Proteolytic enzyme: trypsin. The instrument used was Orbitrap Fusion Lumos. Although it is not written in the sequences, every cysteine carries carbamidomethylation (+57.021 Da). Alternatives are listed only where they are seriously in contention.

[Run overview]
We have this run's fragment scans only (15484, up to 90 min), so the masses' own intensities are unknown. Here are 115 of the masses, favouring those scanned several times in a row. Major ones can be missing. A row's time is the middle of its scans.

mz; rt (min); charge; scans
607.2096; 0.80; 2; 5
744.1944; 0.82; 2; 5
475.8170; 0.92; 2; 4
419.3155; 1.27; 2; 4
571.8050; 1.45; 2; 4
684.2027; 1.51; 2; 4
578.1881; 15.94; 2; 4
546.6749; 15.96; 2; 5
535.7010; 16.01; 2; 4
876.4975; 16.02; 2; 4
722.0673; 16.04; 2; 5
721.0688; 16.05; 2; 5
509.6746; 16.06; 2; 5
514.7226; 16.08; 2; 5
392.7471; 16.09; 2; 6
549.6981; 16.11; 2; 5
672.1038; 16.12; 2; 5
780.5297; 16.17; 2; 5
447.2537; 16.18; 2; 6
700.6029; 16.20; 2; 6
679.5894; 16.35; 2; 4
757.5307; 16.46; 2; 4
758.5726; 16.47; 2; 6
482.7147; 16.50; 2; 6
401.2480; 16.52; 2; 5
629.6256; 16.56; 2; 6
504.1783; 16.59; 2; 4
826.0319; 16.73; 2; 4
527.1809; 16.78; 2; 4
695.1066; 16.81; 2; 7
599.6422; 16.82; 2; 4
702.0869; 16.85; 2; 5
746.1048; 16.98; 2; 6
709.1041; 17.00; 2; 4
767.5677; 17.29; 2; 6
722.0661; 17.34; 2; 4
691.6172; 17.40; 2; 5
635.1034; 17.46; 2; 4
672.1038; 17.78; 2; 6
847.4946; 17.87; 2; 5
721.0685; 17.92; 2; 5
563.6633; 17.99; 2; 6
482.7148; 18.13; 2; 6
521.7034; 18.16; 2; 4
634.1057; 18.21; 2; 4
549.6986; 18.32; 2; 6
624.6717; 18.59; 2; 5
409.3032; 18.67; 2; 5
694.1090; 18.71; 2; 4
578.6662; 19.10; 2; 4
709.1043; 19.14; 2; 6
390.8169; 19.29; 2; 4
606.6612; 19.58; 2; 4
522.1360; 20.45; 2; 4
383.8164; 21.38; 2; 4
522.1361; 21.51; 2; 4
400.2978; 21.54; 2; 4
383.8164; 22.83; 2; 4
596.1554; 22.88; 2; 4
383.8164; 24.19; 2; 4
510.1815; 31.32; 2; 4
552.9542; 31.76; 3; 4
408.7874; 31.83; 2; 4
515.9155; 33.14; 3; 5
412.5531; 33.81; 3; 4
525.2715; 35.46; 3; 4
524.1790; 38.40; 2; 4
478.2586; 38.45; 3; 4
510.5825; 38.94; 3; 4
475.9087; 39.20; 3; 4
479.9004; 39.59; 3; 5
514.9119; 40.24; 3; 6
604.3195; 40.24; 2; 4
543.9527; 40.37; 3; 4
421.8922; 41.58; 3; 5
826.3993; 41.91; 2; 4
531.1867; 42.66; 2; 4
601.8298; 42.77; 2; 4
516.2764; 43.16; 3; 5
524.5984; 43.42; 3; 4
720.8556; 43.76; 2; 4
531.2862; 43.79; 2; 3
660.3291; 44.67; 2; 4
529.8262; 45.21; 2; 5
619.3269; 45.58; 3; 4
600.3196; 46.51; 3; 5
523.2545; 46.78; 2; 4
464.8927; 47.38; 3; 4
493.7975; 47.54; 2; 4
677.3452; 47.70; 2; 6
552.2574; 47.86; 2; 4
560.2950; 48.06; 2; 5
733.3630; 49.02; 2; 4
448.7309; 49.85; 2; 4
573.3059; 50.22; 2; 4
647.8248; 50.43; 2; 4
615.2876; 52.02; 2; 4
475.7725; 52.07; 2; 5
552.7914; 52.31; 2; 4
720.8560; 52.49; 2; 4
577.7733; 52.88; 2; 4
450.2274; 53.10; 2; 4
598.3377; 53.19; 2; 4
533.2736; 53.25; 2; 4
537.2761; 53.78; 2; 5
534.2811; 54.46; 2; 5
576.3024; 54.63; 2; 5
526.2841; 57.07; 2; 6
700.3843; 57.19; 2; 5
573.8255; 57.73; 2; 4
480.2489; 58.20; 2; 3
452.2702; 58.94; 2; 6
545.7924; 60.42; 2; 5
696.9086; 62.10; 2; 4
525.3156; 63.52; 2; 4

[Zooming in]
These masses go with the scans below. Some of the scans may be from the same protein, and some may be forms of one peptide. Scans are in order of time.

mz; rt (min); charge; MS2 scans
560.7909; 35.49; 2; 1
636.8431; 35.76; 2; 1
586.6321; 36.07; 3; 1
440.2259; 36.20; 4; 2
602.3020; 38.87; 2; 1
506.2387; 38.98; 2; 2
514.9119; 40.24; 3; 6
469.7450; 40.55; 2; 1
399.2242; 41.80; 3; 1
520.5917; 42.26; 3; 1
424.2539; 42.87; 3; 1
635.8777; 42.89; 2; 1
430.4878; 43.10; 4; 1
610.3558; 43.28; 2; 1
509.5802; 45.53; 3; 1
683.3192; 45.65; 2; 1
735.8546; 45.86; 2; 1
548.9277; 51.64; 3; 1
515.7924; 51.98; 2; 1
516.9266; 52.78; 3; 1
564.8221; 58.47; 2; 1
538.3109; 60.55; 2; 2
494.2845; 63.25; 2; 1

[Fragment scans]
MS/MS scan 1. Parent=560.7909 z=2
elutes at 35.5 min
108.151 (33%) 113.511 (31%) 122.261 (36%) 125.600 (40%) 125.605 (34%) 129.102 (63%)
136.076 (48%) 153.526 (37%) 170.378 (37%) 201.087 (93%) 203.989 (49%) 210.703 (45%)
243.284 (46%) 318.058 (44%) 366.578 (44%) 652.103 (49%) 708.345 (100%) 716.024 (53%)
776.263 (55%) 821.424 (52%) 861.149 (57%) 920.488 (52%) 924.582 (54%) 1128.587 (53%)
Interpreted peaks:
y5: 708.345
y6 +L: 821.424
y7 +V: 920.488
b2 +AE: 201.087
imm Y: 136.076
Candidate: AEVLNQYQR (highly likely, 90%)

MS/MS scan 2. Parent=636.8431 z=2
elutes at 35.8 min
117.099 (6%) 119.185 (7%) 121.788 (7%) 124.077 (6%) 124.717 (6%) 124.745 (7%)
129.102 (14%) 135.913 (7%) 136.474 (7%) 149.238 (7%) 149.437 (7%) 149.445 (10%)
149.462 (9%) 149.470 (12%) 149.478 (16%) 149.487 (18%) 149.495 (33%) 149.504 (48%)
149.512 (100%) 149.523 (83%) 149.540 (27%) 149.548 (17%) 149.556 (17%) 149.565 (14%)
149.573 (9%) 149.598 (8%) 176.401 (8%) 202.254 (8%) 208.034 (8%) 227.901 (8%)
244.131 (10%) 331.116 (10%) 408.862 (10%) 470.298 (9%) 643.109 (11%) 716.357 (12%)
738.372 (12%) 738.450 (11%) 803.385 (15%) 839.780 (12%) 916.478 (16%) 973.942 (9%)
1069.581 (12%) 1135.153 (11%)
Interpreted peaks:
y7: 716.357
y8 +S: 803.385
y9 +L: 916.478
b2 +DK: 244.131
b4 +IL: 470.298
y1-H2O: 129.102
Candidate: DKILSPVDSGNK (highly likely, 90%)

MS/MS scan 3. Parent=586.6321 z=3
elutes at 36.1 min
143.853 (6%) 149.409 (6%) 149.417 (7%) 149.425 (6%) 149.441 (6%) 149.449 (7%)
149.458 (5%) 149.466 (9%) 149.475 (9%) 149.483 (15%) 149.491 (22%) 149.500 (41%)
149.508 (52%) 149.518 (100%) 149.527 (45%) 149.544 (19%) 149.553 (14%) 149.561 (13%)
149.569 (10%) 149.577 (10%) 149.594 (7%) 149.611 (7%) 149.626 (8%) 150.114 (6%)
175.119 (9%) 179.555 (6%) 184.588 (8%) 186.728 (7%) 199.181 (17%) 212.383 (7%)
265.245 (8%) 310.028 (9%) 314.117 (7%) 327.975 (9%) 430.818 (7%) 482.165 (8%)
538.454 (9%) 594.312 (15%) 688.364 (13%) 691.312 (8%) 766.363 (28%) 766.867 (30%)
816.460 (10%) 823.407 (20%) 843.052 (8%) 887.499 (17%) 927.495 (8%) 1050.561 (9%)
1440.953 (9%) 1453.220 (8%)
Interpreted peaks:
y1 +R: 175.119
y6: 688.364
y7 +K: 816.460
y8 +A: 887.499
y9 +Y: 1050.561
y10++ +H: 594.312
y13++ +DND: 766.363
b6-NH3: 691.312
a2: 199.181
y13++ iso1: 766.867
Candidate: LIDNDHYAKEEIAAR (almost certain, 99%)

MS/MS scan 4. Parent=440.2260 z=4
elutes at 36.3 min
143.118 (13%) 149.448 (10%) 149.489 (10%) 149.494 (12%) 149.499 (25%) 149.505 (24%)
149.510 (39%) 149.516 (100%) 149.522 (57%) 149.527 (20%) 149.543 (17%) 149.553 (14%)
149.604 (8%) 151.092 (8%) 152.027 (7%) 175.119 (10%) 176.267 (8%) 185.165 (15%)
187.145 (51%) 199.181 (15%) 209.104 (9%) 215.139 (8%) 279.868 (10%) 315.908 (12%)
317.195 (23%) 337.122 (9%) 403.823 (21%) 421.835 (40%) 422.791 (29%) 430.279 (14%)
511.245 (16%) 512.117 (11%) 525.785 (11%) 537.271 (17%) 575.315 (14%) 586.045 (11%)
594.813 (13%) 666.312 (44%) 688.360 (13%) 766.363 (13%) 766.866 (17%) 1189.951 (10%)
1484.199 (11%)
Same neutral mass as scan 3, in a different charge state and at about the same time. Recurring here: scan 3's y1, y6 and y13++.
Interpreted peaks:
y1 +R: 175.119
y3 +AA: 317.195
y4 +I: 430.279
y6 +EE: 688.360
y9++ +YAK: 525.785
y13++: 766.363
y13+++: 511.245
a2: 199.181
y13++ iso1: 766.866
Candidate: LIDNDHYAKEEIAAR (highly likely, 90%)

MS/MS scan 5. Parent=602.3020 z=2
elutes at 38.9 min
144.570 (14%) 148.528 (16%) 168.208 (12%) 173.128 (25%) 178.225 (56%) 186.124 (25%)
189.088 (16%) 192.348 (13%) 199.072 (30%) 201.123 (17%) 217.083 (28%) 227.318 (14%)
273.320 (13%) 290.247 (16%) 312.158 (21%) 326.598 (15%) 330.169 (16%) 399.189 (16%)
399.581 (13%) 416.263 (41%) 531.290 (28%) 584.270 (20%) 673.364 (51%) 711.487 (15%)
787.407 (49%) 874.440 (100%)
Interpreted peaks:
y3 +LQR: 416.263
y4 +D: 531.290
y6 +AA: 673.364
y7 +N: 787.407
y8 +S: 874.440
b2 +ES: 217.083
b3 +L: 330.169
b2-H2O: 199.072
b3-H2O: 312.158
b4-H2O: 399.189
b6-H2O: 584.270
a2: 189.088
SL-CO internal: 173.128
SL internal: 201.123
Candidate: ESLSNAADLQR (almost certain, 99%)

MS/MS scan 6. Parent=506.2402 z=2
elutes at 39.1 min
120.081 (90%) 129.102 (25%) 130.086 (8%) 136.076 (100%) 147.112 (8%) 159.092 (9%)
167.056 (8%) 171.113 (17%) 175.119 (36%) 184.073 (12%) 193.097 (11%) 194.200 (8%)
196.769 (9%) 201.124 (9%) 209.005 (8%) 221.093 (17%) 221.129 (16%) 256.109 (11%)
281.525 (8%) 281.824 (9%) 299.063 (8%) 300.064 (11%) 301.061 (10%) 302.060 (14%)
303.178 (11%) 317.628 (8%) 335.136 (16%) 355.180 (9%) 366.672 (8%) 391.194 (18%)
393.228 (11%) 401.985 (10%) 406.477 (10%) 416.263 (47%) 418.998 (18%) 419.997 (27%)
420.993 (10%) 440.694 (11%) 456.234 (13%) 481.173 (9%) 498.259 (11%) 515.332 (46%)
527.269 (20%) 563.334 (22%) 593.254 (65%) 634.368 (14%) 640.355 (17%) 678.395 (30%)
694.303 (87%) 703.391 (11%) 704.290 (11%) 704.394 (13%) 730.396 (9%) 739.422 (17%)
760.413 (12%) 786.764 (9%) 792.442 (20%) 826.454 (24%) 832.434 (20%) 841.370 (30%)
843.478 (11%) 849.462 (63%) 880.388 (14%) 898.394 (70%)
Interpreted peaks:
y1 +R: 175.119
y3 +TD: 391.194
y5 +SD: 593.254
y6 +T: 694.303
y7 +F: 841.370
y8 +G: 898.394
b2 +LG: 171.113
y8-H2O: 880.388
y8-H2O++: 440.694
imm F: 120.081
Candidate: LGFTSDTDR (almost certain, 99%)
Probable co-eluting peptide: YGNYVIQR (2+), giving b2 221.093, y2 303.178, b3 335.136, y3 416.263, y4 515.332, y5 678.395, y6 792.442, y7 849.462

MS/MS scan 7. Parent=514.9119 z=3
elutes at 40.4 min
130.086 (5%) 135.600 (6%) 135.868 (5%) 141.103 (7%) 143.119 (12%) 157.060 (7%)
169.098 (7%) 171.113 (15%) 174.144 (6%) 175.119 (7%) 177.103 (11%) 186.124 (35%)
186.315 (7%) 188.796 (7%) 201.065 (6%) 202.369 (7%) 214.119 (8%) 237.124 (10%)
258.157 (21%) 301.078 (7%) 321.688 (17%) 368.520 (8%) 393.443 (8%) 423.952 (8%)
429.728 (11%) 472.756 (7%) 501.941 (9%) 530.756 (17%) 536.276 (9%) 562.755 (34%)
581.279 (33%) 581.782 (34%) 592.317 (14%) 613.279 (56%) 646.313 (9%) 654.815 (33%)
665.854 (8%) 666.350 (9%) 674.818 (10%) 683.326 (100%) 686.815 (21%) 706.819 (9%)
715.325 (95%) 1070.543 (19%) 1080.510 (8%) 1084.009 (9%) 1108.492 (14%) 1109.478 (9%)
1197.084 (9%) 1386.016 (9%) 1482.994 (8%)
Interpreted peaks:
y1 +R: 175.119
y9++: 562.755
y10++ +T: 613.279
y11++ +F: 686.815
y12++ +G: 715.325
b2 +LG: 171.113
y2-CH4SO: 258.157
y9-CH4SO++: 530.756
y10-CH4SO++: 581.279
y11-CH4SO++: 654.815
y12-CH4SO++: 683.326
a2: 143.119
y10-CH4SO++ iso1: 581.782
Candidate: LGFTSDTDRVEM[Oxidation]R (highly likely, 90%)

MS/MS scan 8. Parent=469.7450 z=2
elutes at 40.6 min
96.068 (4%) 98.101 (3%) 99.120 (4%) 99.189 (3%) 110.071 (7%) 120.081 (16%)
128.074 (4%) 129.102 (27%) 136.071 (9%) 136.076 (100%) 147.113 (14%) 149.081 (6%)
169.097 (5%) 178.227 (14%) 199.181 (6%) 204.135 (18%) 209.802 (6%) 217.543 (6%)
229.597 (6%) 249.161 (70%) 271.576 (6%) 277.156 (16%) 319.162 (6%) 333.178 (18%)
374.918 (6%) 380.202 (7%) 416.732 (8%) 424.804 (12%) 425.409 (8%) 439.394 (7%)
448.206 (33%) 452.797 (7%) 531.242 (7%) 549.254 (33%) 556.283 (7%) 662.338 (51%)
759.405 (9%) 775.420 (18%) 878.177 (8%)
Interpreted peaks:
y1 +K: 147.113
y3 +GE: 333.178
y4 +D: 448.206
y6 +TI: 662.338
b2 +IY: 277.156
y1-H2O: 129.102
a2: 249.161
imm Y: 136.076
Candidate: IYTIDGEK (highly likely, 90%)

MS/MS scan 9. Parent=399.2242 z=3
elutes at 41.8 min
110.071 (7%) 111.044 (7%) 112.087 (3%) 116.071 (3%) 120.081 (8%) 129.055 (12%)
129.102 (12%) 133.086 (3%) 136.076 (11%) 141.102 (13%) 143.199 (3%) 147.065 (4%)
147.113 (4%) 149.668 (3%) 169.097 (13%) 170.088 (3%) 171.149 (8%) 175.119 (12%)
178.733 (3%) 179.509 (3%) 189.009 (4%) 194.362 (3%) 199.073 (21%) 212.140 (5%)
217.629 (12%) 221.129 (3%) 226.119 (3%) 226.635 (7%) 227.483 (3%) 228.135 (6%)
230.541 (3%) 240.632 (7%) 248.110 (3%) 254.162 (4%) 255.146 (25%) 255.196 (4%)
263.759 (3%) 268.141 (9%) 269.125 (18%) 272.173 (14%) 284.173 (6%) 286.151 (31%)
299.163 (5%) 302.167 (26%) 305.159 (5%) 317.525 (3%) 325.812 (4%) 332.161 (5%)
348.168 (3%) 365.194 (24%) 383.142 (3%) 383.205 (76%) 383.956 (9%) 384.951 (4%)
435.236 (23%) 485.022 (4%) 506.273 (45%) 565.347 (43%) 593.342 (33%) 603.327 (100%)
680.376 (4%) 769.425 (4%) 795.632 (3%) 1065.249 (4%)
Interpreted peaks:
y1 +R: 175.119
y2 +P: 272.173
y3 +Y: 435.236
y4 +A: 506.273
y5 +P: 603.327
y5++: 302.167
b2 +ER: 286.151
b3 +P: 383.205
b4++ +P: 240.632
b5 +L: 593.342
y2-H2O: 254.162
y2-NH3: 255.146
b2-H2O: 268.141
b2-NH3: 269.125
b3-H2O: 365.194
a5: 565.347
PA-CO internal: 141.102
PA internal: 169.097
PAY internal: 332.161
imm R-NH3: 112.087
imm Y: 136.076
Candidate: ERPPLPAYPR (almost certain, 99%)

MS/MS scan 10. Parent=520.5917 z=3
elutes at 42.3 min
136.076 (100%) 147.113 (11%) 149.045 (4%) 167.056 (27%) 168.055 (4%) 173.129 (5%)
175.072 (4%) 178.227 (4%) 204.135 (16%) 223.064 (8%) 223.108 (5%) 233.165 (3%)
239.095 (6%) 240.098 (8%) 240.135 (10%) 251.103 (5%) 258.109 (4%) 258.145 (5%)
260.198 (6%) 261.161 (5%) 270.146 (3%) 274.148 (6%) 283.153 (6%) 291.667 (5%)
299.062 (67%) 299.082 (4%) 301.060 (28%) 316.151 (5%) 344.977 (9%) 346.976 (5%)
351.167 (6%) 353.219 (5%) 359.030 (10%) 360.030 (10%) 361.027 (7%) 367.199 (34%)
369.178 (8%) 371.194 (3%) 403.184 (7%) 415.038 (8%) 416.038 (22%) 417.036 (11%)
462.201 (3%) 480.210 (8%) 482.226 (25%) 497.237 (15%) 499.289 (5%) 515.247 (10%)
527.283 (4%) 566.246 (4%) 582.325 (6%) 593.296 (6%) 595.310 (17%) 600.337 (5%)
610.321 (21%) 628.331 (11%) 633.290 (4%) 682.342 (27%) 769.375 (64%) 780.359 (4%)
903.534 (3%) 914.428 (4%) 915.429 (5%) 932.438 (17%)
Interpreted peaks:
y1 +K: 147.113
y2 +G: 204.135
y3 +Y: 367.199
y4 +D: 482.226
y5 +L: 595.310
y6 +S: 682.342
y7 +S: 769.375
y8 +Y: 932.438
b2 +EK: 258.145
b4 +EQ: 515.247
b5 +I: 628.331
y8-H2O: 914.428
b2-H2O: 240.135
b3-H2O: 369.178
b4-H2O: 497.237
b5-H2O: 610.321
a5: 600.337
SS internal: 175.072
YS-CO internal: 223.108
EQ-H2O internal: 240.098
YS internal: 251.103
EQ internal: 258.109
SLD internal: 316.151
EQI internal: 371.194
SSLD internal: 403.184
KEQI internal: 499.289
imm Y: 136.076
Candidate: EKEQIYSSLDYGK (almost certain, 99%)

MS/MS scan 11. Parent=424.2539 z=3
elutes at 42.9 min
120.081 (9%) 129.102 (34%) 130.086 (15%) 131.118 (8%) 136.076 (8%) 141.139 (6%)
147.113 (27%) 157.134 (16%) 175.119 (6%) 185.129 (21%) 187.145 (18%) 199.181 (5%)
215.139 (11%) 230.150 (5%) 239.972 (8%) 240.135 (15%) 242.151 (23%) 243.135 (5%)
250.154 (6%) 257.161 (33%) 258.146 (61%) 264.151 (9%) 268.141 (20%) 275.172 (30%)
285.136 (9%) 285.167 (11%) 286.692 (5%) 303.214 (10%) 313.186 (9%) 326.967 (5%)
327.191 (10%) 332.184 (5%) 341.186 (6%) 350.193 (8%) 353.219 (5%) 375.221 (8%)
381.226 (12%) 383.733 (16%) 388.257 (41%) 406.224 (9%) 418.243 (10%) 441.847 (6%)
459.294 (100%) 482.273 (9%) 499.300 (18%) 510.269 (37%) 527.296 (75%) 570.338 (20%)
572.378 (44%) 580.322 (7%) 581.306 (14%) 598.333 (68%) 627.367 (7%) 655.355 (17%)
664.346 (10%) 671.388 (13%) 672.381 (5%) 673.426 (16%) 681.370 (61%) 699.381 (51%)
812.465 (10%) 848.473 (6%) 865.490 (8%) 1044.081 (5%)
Interpreted peaks:
y1 +K: 147.113
y2 +Q: 275.172
y3 +L: 388.257
y4 +A: 459.294
y4++: 230.150
y5 +L: 572.378
y5++: 286.692
y6 +T: 673.426
b2 +QR: 285.167
b4 +LE: 527.296
b4++: 264.151
b5 +A: 598.333
b6 +T: 699.381
b6++: 350.193
b7 +L: 812.465
y1-H2O: 129.102
y1-NH3: 130.086
y2-H2O: 257.161
y2-NH3: 258.146
b2-NH3: 268.141
b3-NH3: 381.226
b4-NH3: 510.269
b5-H2O: 580.322
b5-NH3: 581.306
b6-H2O: 681.370
b6-H2O++: 341.186
b8-H2O: 865.490
a4: 499.300
a5: 570.338
a6: 671.388
LA-CO internal: 157.134
LA internal: 185.129
TL-CO internal: 187.145
TL internal: 215.139
LQ internal: 242.151
LE internal: 243.135
ALQ internal: 313.186
Candidate: QRLEATLALQK (almost certain, 99%)

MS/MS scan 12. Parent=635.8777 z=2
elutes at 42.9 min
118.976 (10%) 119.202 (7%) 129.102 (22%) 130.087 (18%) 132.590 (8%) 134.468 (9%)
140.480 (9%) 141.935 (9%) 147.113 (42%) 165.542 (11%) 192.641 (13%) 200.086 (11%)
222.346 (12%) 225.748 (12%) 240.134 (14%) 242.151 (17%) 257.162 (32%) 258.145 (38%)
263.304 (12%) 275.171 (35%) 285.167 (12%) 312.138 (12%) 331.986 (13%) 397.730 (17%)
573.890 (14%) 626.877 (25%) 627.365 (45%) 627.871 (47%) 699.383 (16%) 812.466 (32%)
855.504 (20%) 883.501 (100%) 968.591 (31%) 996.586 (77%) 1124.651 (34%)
Same neutral mass as scan 11, in a different charge state and at about the same time. Recurring here: scan 11's b2, b6, b7, y1 and y2.
Interpreted peaks:
y1 +K: 147.113
y2 +Q: 275.171
b2 +QR: 285.167
b6: 699.383
b7 +L: 812.466
b8 +A: 883.501
b9 +L: 996.586
b10 +Q: 1124.651
y1-H2O: 129.102
y1-NH3: 130.087
y2-H2O: 257.162
y2-NH3: 258.145
y8-H2O: 855.504
y9-H2O: 968.591
b7-H2O++: 397.730
precursor-H2O++: 626.877
precursor-NH3++: 627.365
LQ internal: 242.151
precursor-NH3++ iso1: 627.871
Candidate: QRLEATLALQK (almost certain, 99%)

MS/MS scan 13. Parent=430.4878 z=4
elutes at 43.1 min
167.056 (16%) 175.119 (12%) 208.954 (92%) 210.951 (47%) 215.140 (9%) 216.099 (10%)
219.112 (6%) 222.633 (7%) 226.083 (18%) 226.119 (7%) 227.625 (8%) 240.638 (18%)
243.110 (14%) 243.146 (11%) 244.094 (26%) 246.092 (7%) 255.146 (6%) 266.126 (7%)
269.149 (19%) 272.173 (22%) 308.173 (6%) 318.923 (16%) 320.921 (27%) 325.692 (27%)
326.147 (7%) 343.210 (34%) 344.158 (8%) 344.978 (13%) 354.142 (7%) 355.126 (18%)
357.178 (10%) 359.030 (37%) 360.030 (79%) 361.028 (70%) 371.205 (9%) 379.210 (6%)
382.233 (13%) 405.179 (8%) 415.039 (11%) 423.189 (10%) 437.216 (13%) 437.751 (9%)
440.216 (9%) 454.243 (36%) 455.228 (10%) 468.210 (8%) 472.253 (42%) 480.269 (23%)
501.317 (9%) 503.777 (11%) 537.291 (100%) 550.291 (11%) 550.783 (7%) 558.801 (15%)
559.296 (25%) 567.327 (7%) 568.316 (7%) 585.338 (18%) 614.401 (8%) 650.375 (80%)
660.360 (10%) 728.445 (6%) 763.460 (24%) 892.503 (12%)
Interpreted peaks:
y1 +R: 175.119
y2 +P: 272.173
y3 +A: 343.210
y4 +H: 480.269
y4++: 240.638
y5 +G: 537.291
y5++: 269.149
y6 +L: 650.375
y6++: 325.692
y7 +I: 763.460
y7++: 382.233
y8 +E: 892.503
y9++ +N: 503.777
b2 +KN: 243.146
b3 +Q: 371.205
b4 +T: 472.253
b5 +L: 585.338
y2-NH3: 255.146
y8-H2O++: 437.751
y10-H2O++: 558.801
y10-NH3++: 559.296
b2-NH3: 226.119
b4-H2O: 454.243
b4-NH3: 455.228
b4-H2O++: 227.625
b5-H2O: 567.327
b5-NH3: 568.316
TL internal: 215.140
NE-CO internal: 216.099
NE-H2O internal: 226.083
NQ internal: 243.110
NE internal: 244.094
GHA internal: 266.126
LGH internal: 308.173
NQT-H2O internal: 326.147
NQT internal: 344.158
NEI internal: 357.178
LGHA internal: 379.210
Candidate: KNQTLQNEILGHAPR (almost certain, 99%)

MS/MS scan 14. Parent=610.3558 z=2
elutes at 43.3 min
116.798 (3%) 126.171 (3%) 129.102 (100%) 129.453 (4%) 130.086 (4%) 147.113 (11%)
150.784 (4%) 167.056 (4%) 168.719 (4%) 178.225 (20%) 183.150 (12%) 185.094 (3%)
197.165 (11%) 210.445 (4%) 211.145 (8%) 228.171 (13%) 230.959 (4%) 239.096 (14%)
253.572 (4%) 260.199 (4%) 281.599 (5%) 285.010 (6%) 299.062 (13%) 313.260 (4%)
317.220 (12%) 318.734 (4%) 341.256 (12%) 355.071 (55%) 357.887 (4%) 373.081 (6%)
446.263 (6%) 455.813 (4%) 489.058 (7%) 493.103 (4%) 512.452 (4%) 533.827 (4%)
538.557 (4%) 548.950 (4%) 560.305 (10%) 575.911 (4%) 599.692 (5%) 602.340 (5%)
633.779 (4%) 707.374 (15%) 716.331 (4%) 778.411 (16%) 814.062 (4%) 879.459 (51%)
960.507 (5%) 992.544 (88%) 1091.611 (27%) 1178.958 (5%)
Interpreted peaks:
y1 +K: 147.113
y2 +L: 260.199
y3 +G: 317.220
y4 +E: 446.263
y5 +N: 560.305
y6 +F: 707.374
y7 +A: 778.411
y8 +T: 879.459
y9 +I: 992.544
y10 +V: 1091.611
b2 +KV: 228.171
b3 +I: 341.256
y1-H2O: 129.102
y1-NH3: 130.086
b2-NH3: 211.145
a3: 313.260
Candidate: KVITAFNEGLK (almost certain, 99%)

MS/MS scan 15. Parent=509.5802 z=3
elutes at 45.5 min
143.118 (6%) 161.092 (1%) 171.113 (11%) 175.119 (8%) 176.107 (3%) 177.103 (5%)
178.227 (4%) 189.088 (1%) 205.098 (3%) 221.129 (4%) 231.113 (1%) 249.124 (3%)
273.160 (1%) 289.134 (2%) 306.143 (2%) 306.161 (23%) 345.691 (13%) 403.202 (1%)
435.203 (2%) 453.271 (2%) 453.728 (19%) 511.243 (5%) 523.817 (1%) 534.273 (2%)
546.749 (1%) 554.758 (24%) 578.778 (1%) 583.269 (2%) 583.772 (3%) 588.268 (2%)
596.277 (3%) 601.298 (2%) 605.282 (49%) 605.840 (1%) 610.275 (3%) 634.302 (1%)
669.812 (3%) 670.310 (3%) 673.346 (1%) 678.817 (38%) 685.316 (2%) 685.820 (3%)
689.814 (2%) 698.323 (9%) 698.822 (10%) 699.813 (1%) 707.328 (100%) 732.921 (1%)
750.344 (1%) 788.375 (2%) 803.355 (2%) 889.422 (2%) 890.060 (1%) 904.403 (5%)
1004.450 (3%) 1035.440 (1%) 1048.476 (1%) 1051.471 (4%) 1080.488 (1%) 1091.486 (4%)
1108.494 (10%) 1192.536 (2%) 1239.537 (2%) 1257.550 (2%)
Relative to scan 7, this peptide measures about 16.00 Da lighter. Shared peaks include that scan's b2 and y1. Moved by the same mass, divided by the ion's charge: scan 7's y9++ to 554.758, y10++ to 605.282, y11++ to 678.817, y12++ to 707.328.
Interpreted peaks:
y1 +R: 175.119
y2 +M: 306.161
y3 +E: 435.203
y4 +V: 534.273
y5++ +R: 345.691
y6++ +D: 403.202
y7++ +T: 453.728
y8++ +D: 511.243
y9++ +S: 554.758
y10++ +T: 605.282
y11++ +F: 678.817
y12++ +G: 707.328
b2 +LG: 171.113
y2-NH3: 289.134
y5-NH3: 673.346
y6-NH3: 788.375
y7-NH3: 889.422
y8-NH3: 1004.450
y9-NH3: 1091.486
y10-NH3: 1192.536
y10-H2O++: 596.277
y11-H2O++: 669.812
y12-H2O++: 698.323
a2: 143.118
TS-CO internal: 161.092
GF-CO internal: 177.103
TS internal: 189.088
GF internal: 205.098
FT-CO internal: 221.129
FT-H2O internal: 231.113
FT internal: 249.124
y11-H2O++ iso1: 670.310
y12-H2O++ iso1: 698.822
Candidate: LGFTSDTDRVEMR (almost certain, 99%)

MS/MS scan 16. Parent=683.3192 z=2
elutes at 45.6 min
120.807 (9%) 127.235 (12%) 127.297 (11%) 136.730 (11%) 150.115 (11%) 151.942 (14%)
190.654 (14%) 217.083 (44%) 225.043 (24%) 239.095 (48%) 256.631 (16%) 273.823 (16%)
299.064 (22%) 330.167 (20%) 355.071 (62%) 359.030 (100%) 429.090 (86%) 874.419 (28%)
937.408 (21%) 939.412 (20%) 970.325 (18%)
Interpreted peaks:
y8: 939.412
b8: 874.419
Candidate: QNLAGKM[Oxidation]DTEDK (about even, 50%)

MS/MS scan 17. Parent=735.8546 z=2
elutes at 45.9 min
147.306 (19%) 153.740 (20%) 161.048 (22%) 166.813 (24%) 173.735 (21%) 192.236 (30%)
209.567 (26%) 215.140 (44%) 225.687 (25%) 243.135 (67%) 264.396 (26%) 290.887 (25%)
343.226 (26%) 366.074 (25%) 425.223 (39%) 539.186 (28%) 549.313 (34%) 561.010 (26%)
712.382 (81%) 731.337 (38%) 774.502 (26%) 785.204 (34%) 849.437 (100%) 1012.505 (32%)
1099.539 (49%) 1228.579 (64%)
Interpreted peaks:
y4: 549.313
y5 +Y: 712.382
y6 +H: 849.437
y6++: 425.223
y7 +Y: 1012.505
y8 +S: 1099.539
y9 +E: 1228.579
b2 +LE: 243.135
a2: 215.140
Candidate: LEESYHYQVFR (almost certain, 99%)

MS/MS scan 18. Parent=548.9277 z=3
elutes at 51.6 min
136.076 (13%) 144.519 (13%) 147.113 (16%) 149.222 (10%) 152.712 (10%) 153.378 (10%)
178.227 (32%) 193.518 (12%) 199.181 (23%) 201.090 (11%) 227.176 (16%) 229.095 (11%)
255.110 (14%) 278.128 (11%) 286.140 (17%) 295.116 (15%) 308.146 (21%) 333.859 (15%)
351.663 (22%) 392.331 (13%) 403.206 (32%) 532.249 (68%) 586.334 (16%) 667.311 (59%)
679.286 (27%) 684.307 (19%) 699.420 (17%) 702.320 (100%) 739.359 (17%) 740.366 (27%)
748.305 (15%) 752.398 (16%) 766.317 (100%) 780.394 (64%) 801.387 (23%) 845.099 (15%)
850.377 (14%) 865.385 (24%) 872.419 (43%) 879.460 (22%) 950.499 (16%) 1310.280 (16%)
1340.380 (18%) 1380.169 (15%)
Interpreted peaks:
y3 +NNR: 403.206
y4 +E: 532.249
y5 +M[Oxidation]: 679.286
y6 +S: 766.317
y7 +V: 865.385
b5: 667.311
b6 +L: 780.394
b7 +V: 879.460
y6-CH4SO: 702.320
y6-H2O: 748.305
y7-CH4SO: 801.387
a6: 752.398
Candidate: KFEDFLVSM[Oxidation]ENNR (almost certain, 99%)

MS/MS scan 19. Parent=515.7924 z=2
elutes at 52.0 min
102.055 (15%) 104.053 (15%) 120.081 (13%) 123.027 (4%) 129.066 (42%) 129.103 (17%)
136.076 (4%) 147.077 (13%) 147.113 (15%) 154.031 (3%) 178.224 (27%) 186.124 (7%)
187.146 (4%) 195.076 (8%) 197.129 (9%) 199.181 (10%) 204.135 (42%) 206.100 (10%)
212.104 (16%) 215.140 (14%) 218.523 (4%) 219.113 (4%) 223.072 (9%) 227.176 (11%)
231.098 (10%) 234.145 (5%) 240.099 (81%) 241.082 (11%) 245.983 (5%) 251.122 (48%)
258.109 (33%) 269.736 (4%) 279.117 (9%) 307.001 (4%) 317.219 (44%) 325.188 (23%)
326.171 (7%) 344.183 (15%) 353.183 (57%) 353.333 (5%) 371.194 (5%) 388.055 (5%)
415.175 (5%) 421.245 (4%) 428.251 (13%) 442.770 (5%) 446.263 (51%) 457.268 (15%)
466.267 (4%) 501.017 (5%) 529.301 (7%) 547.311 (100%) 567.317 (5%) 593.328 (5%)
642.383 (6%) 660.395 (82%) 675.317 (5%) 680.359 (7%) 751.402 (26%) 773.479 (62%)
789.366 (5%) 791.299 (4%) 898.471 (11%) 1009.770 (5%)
Interpreted peaks:
y1 +K: 147.113
y2 +G: 204.135
y3 +L: 317.219
y4 +E: 446.263
y5 +T: 547.311
y6 +L: 660.395
y7 +L: 773.479
b2 +EQ: 258.109
b3 +L: 371.194
y1-H2O: 129.103
y2-H2O: 186.124
y4-H2O: 428.251
y5-H2O: 529.301
y6-H2O: 642.383
b2-H2O: 240.099
b2-NH3: 241.082
b3-H2O: 353.183
b4-H2O: 466.267
b5-H2O: 567.317
a1: 102.055
LT-CO internal: 187.146
LT-H2O internal: 197.129
LL-CO internal: 199.181
LT internal: 215.140
LL internal: 227.176
TE internal: 231.098
LTE-H2O internal: 326.171
LTE internal: 344.183
LLTE internal: 457.268
Candidate: EQLLTELGK (almost certain, 99%)
Probable co-eluting peptide: MFASFPTTK (2+), giving b2 279.117, y5 593.328, y6 680.359, y7 751.402, y8 898.471

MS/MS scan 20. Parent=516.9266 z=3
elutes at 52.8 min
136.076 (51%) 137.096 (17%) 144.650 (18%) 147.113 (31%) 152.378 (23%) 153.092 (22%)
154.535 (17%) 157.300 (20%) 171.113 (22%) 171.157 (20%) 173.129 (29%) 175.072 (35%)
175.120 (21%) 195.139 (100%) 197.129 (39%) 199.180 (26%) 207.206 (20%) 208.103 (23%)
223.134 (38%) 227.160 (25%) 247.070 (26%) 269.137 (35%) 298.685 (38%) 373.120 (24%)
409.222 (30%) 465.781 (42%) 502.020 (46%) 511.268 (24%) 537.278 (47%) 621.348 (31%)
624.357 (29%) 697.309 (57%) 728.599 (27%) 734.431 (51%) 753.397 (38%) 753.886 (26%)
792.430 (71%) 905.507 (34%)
Interpreted peaks:
y1 +R: 175.120
y3 +FS: 409.222
y4 +Q: 537.278
y4++: 269.137
y5 +C: 697.309
b4: 511.268
b5 +L: 624.357
b6 +E: 753.397
Candidate: LHM[Oxidation]LLEVCQFSR (almost certain, 99%)

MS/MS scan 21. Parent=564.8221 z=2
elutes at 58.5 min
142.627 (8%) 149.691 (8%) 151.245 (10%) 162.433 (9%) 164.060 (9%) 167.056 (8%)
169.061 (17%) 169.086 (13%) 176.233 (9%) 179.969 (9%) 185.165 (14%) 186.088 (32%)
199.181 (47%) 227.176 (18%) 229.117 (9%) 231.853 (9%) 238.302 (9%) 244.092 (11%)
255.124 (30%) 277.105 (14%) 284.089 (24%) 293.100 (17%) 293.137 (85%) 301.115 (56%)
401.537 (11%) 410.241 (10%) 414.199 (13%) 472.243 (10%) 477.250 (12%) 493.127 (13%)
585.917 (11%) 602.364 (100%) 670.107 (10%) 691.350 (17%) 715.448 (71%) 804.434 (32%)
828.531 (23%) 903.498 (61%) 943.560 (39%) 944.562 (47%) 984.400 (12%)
Interpreted peaks:
y6: 602.364
y7 +L: 715.448
y8 +L: 828.531
y9 +D: 943.560
b2 +GQ: 186.088
b3 +D: 301.115
b4 +L: 414.199
b2-NH3: 169.061
b3-NH3: 284.089
Candidate: GQDLLGTVGIR (highly likely, 90%)
Probable co-eluting peptide: IIVIVDCGIK (2+), giving b2 227.176, y4 477.250, y6 691.350, y7 804.434, y8 903.498

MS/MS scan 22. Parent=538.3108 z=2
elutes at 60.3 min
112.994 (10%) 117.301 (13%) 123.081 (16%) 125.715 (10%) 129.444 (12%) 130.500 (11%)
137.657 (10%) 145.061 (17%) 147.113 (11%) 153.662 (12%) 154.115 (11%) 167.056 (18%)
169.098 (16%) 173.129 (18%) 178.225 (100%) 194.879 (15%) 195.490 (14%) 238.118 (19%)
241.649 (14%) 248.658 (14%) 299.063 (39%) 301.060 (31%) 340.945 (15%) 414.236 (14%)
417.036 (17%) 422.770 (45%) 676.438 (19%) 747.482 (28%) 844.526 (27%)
Interpreted peaks:
y1 +K: 147.113
y6: 676.438
y7 +A: 747.482
y8 +P: 844.526
y8++: 422.770
b2 +SG: 145.061
Candidate: SGSPAVLAFVK (almost certain, 99%)

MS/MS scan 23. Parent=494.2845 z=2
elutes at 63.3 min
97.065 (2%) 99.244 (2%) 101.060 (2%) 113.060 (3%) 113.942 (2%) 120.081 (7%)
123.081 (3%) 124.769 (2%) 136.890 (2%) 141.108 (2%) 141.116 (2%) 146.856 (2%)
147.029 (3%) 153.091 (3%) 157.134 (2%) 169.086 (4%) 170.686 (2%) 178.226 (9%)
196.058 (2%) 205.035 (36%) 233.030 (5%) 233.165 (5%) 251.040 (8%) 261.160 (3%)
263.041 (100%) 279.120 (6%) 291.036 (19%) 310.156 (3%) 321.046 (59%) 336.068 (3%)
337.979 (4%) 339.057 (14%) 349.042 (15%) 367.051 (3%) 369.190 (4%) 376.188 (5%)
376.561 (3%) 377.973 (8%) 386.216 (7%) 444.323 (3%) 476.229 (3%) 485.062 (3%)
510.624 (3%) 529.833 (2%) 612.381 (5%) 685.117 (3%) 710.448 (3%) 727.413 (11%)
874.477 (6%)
Interpreted peaks:
y3 +PNR: 386.216
y5 +LL: 612.381
y6 +D: 727.413
y7 +F: 874.477
b2 +IF: 261.160
b3 +D: 376.188
y3-NH3: 369.190
a2: 233.165
imm F: 120.081
Candidate: IFDLLPNR (highly likely, 90%)

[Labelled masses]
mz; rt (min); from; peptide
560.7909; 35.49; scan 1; AEVLNQYQR
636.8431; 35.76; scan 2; DKILSPVDSGNK
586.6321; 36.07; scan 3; LIDNDHYAKEEIAAR
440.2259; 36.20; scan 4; LIDNDHYAKEEIAAR
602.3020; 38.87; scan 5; ESLSNAADLQR
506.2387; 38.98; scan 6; LGFTSDTDR
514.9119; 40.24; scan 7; LGFTSDTDRVEM[Oxidation]R
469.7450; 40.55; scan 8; IYTIDGEK
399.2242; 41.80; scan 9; ERPPLPAYPR
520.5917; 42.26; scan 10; EKEQIYSSLDYGK
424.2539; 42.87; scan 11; QRLEATLALQK
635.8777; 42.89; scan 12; QRLEATLALQK
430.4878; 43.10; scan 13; KNQTLQNEILGHAPR
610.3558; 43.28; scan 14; KVITAFNEGLK
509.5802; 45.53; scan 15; LGFTSDTDRVEMR
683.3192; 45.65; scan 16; QNLAGKM[Oxidation]DTEDK (uncertain)
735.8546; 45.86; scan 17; LEESYHYQVFR
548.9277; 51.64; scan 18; KFEDFLVSM[Oxidation]ENNR
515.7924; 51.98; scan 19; EQLLTELGK
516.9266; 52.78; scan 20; LHM[Oxidation]LLEVCQFSR
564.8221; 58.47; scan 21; GQDLLGTVGIR
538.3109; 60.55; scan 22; SGSPAVLAFVK
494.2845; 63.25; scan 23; IFDLLPNR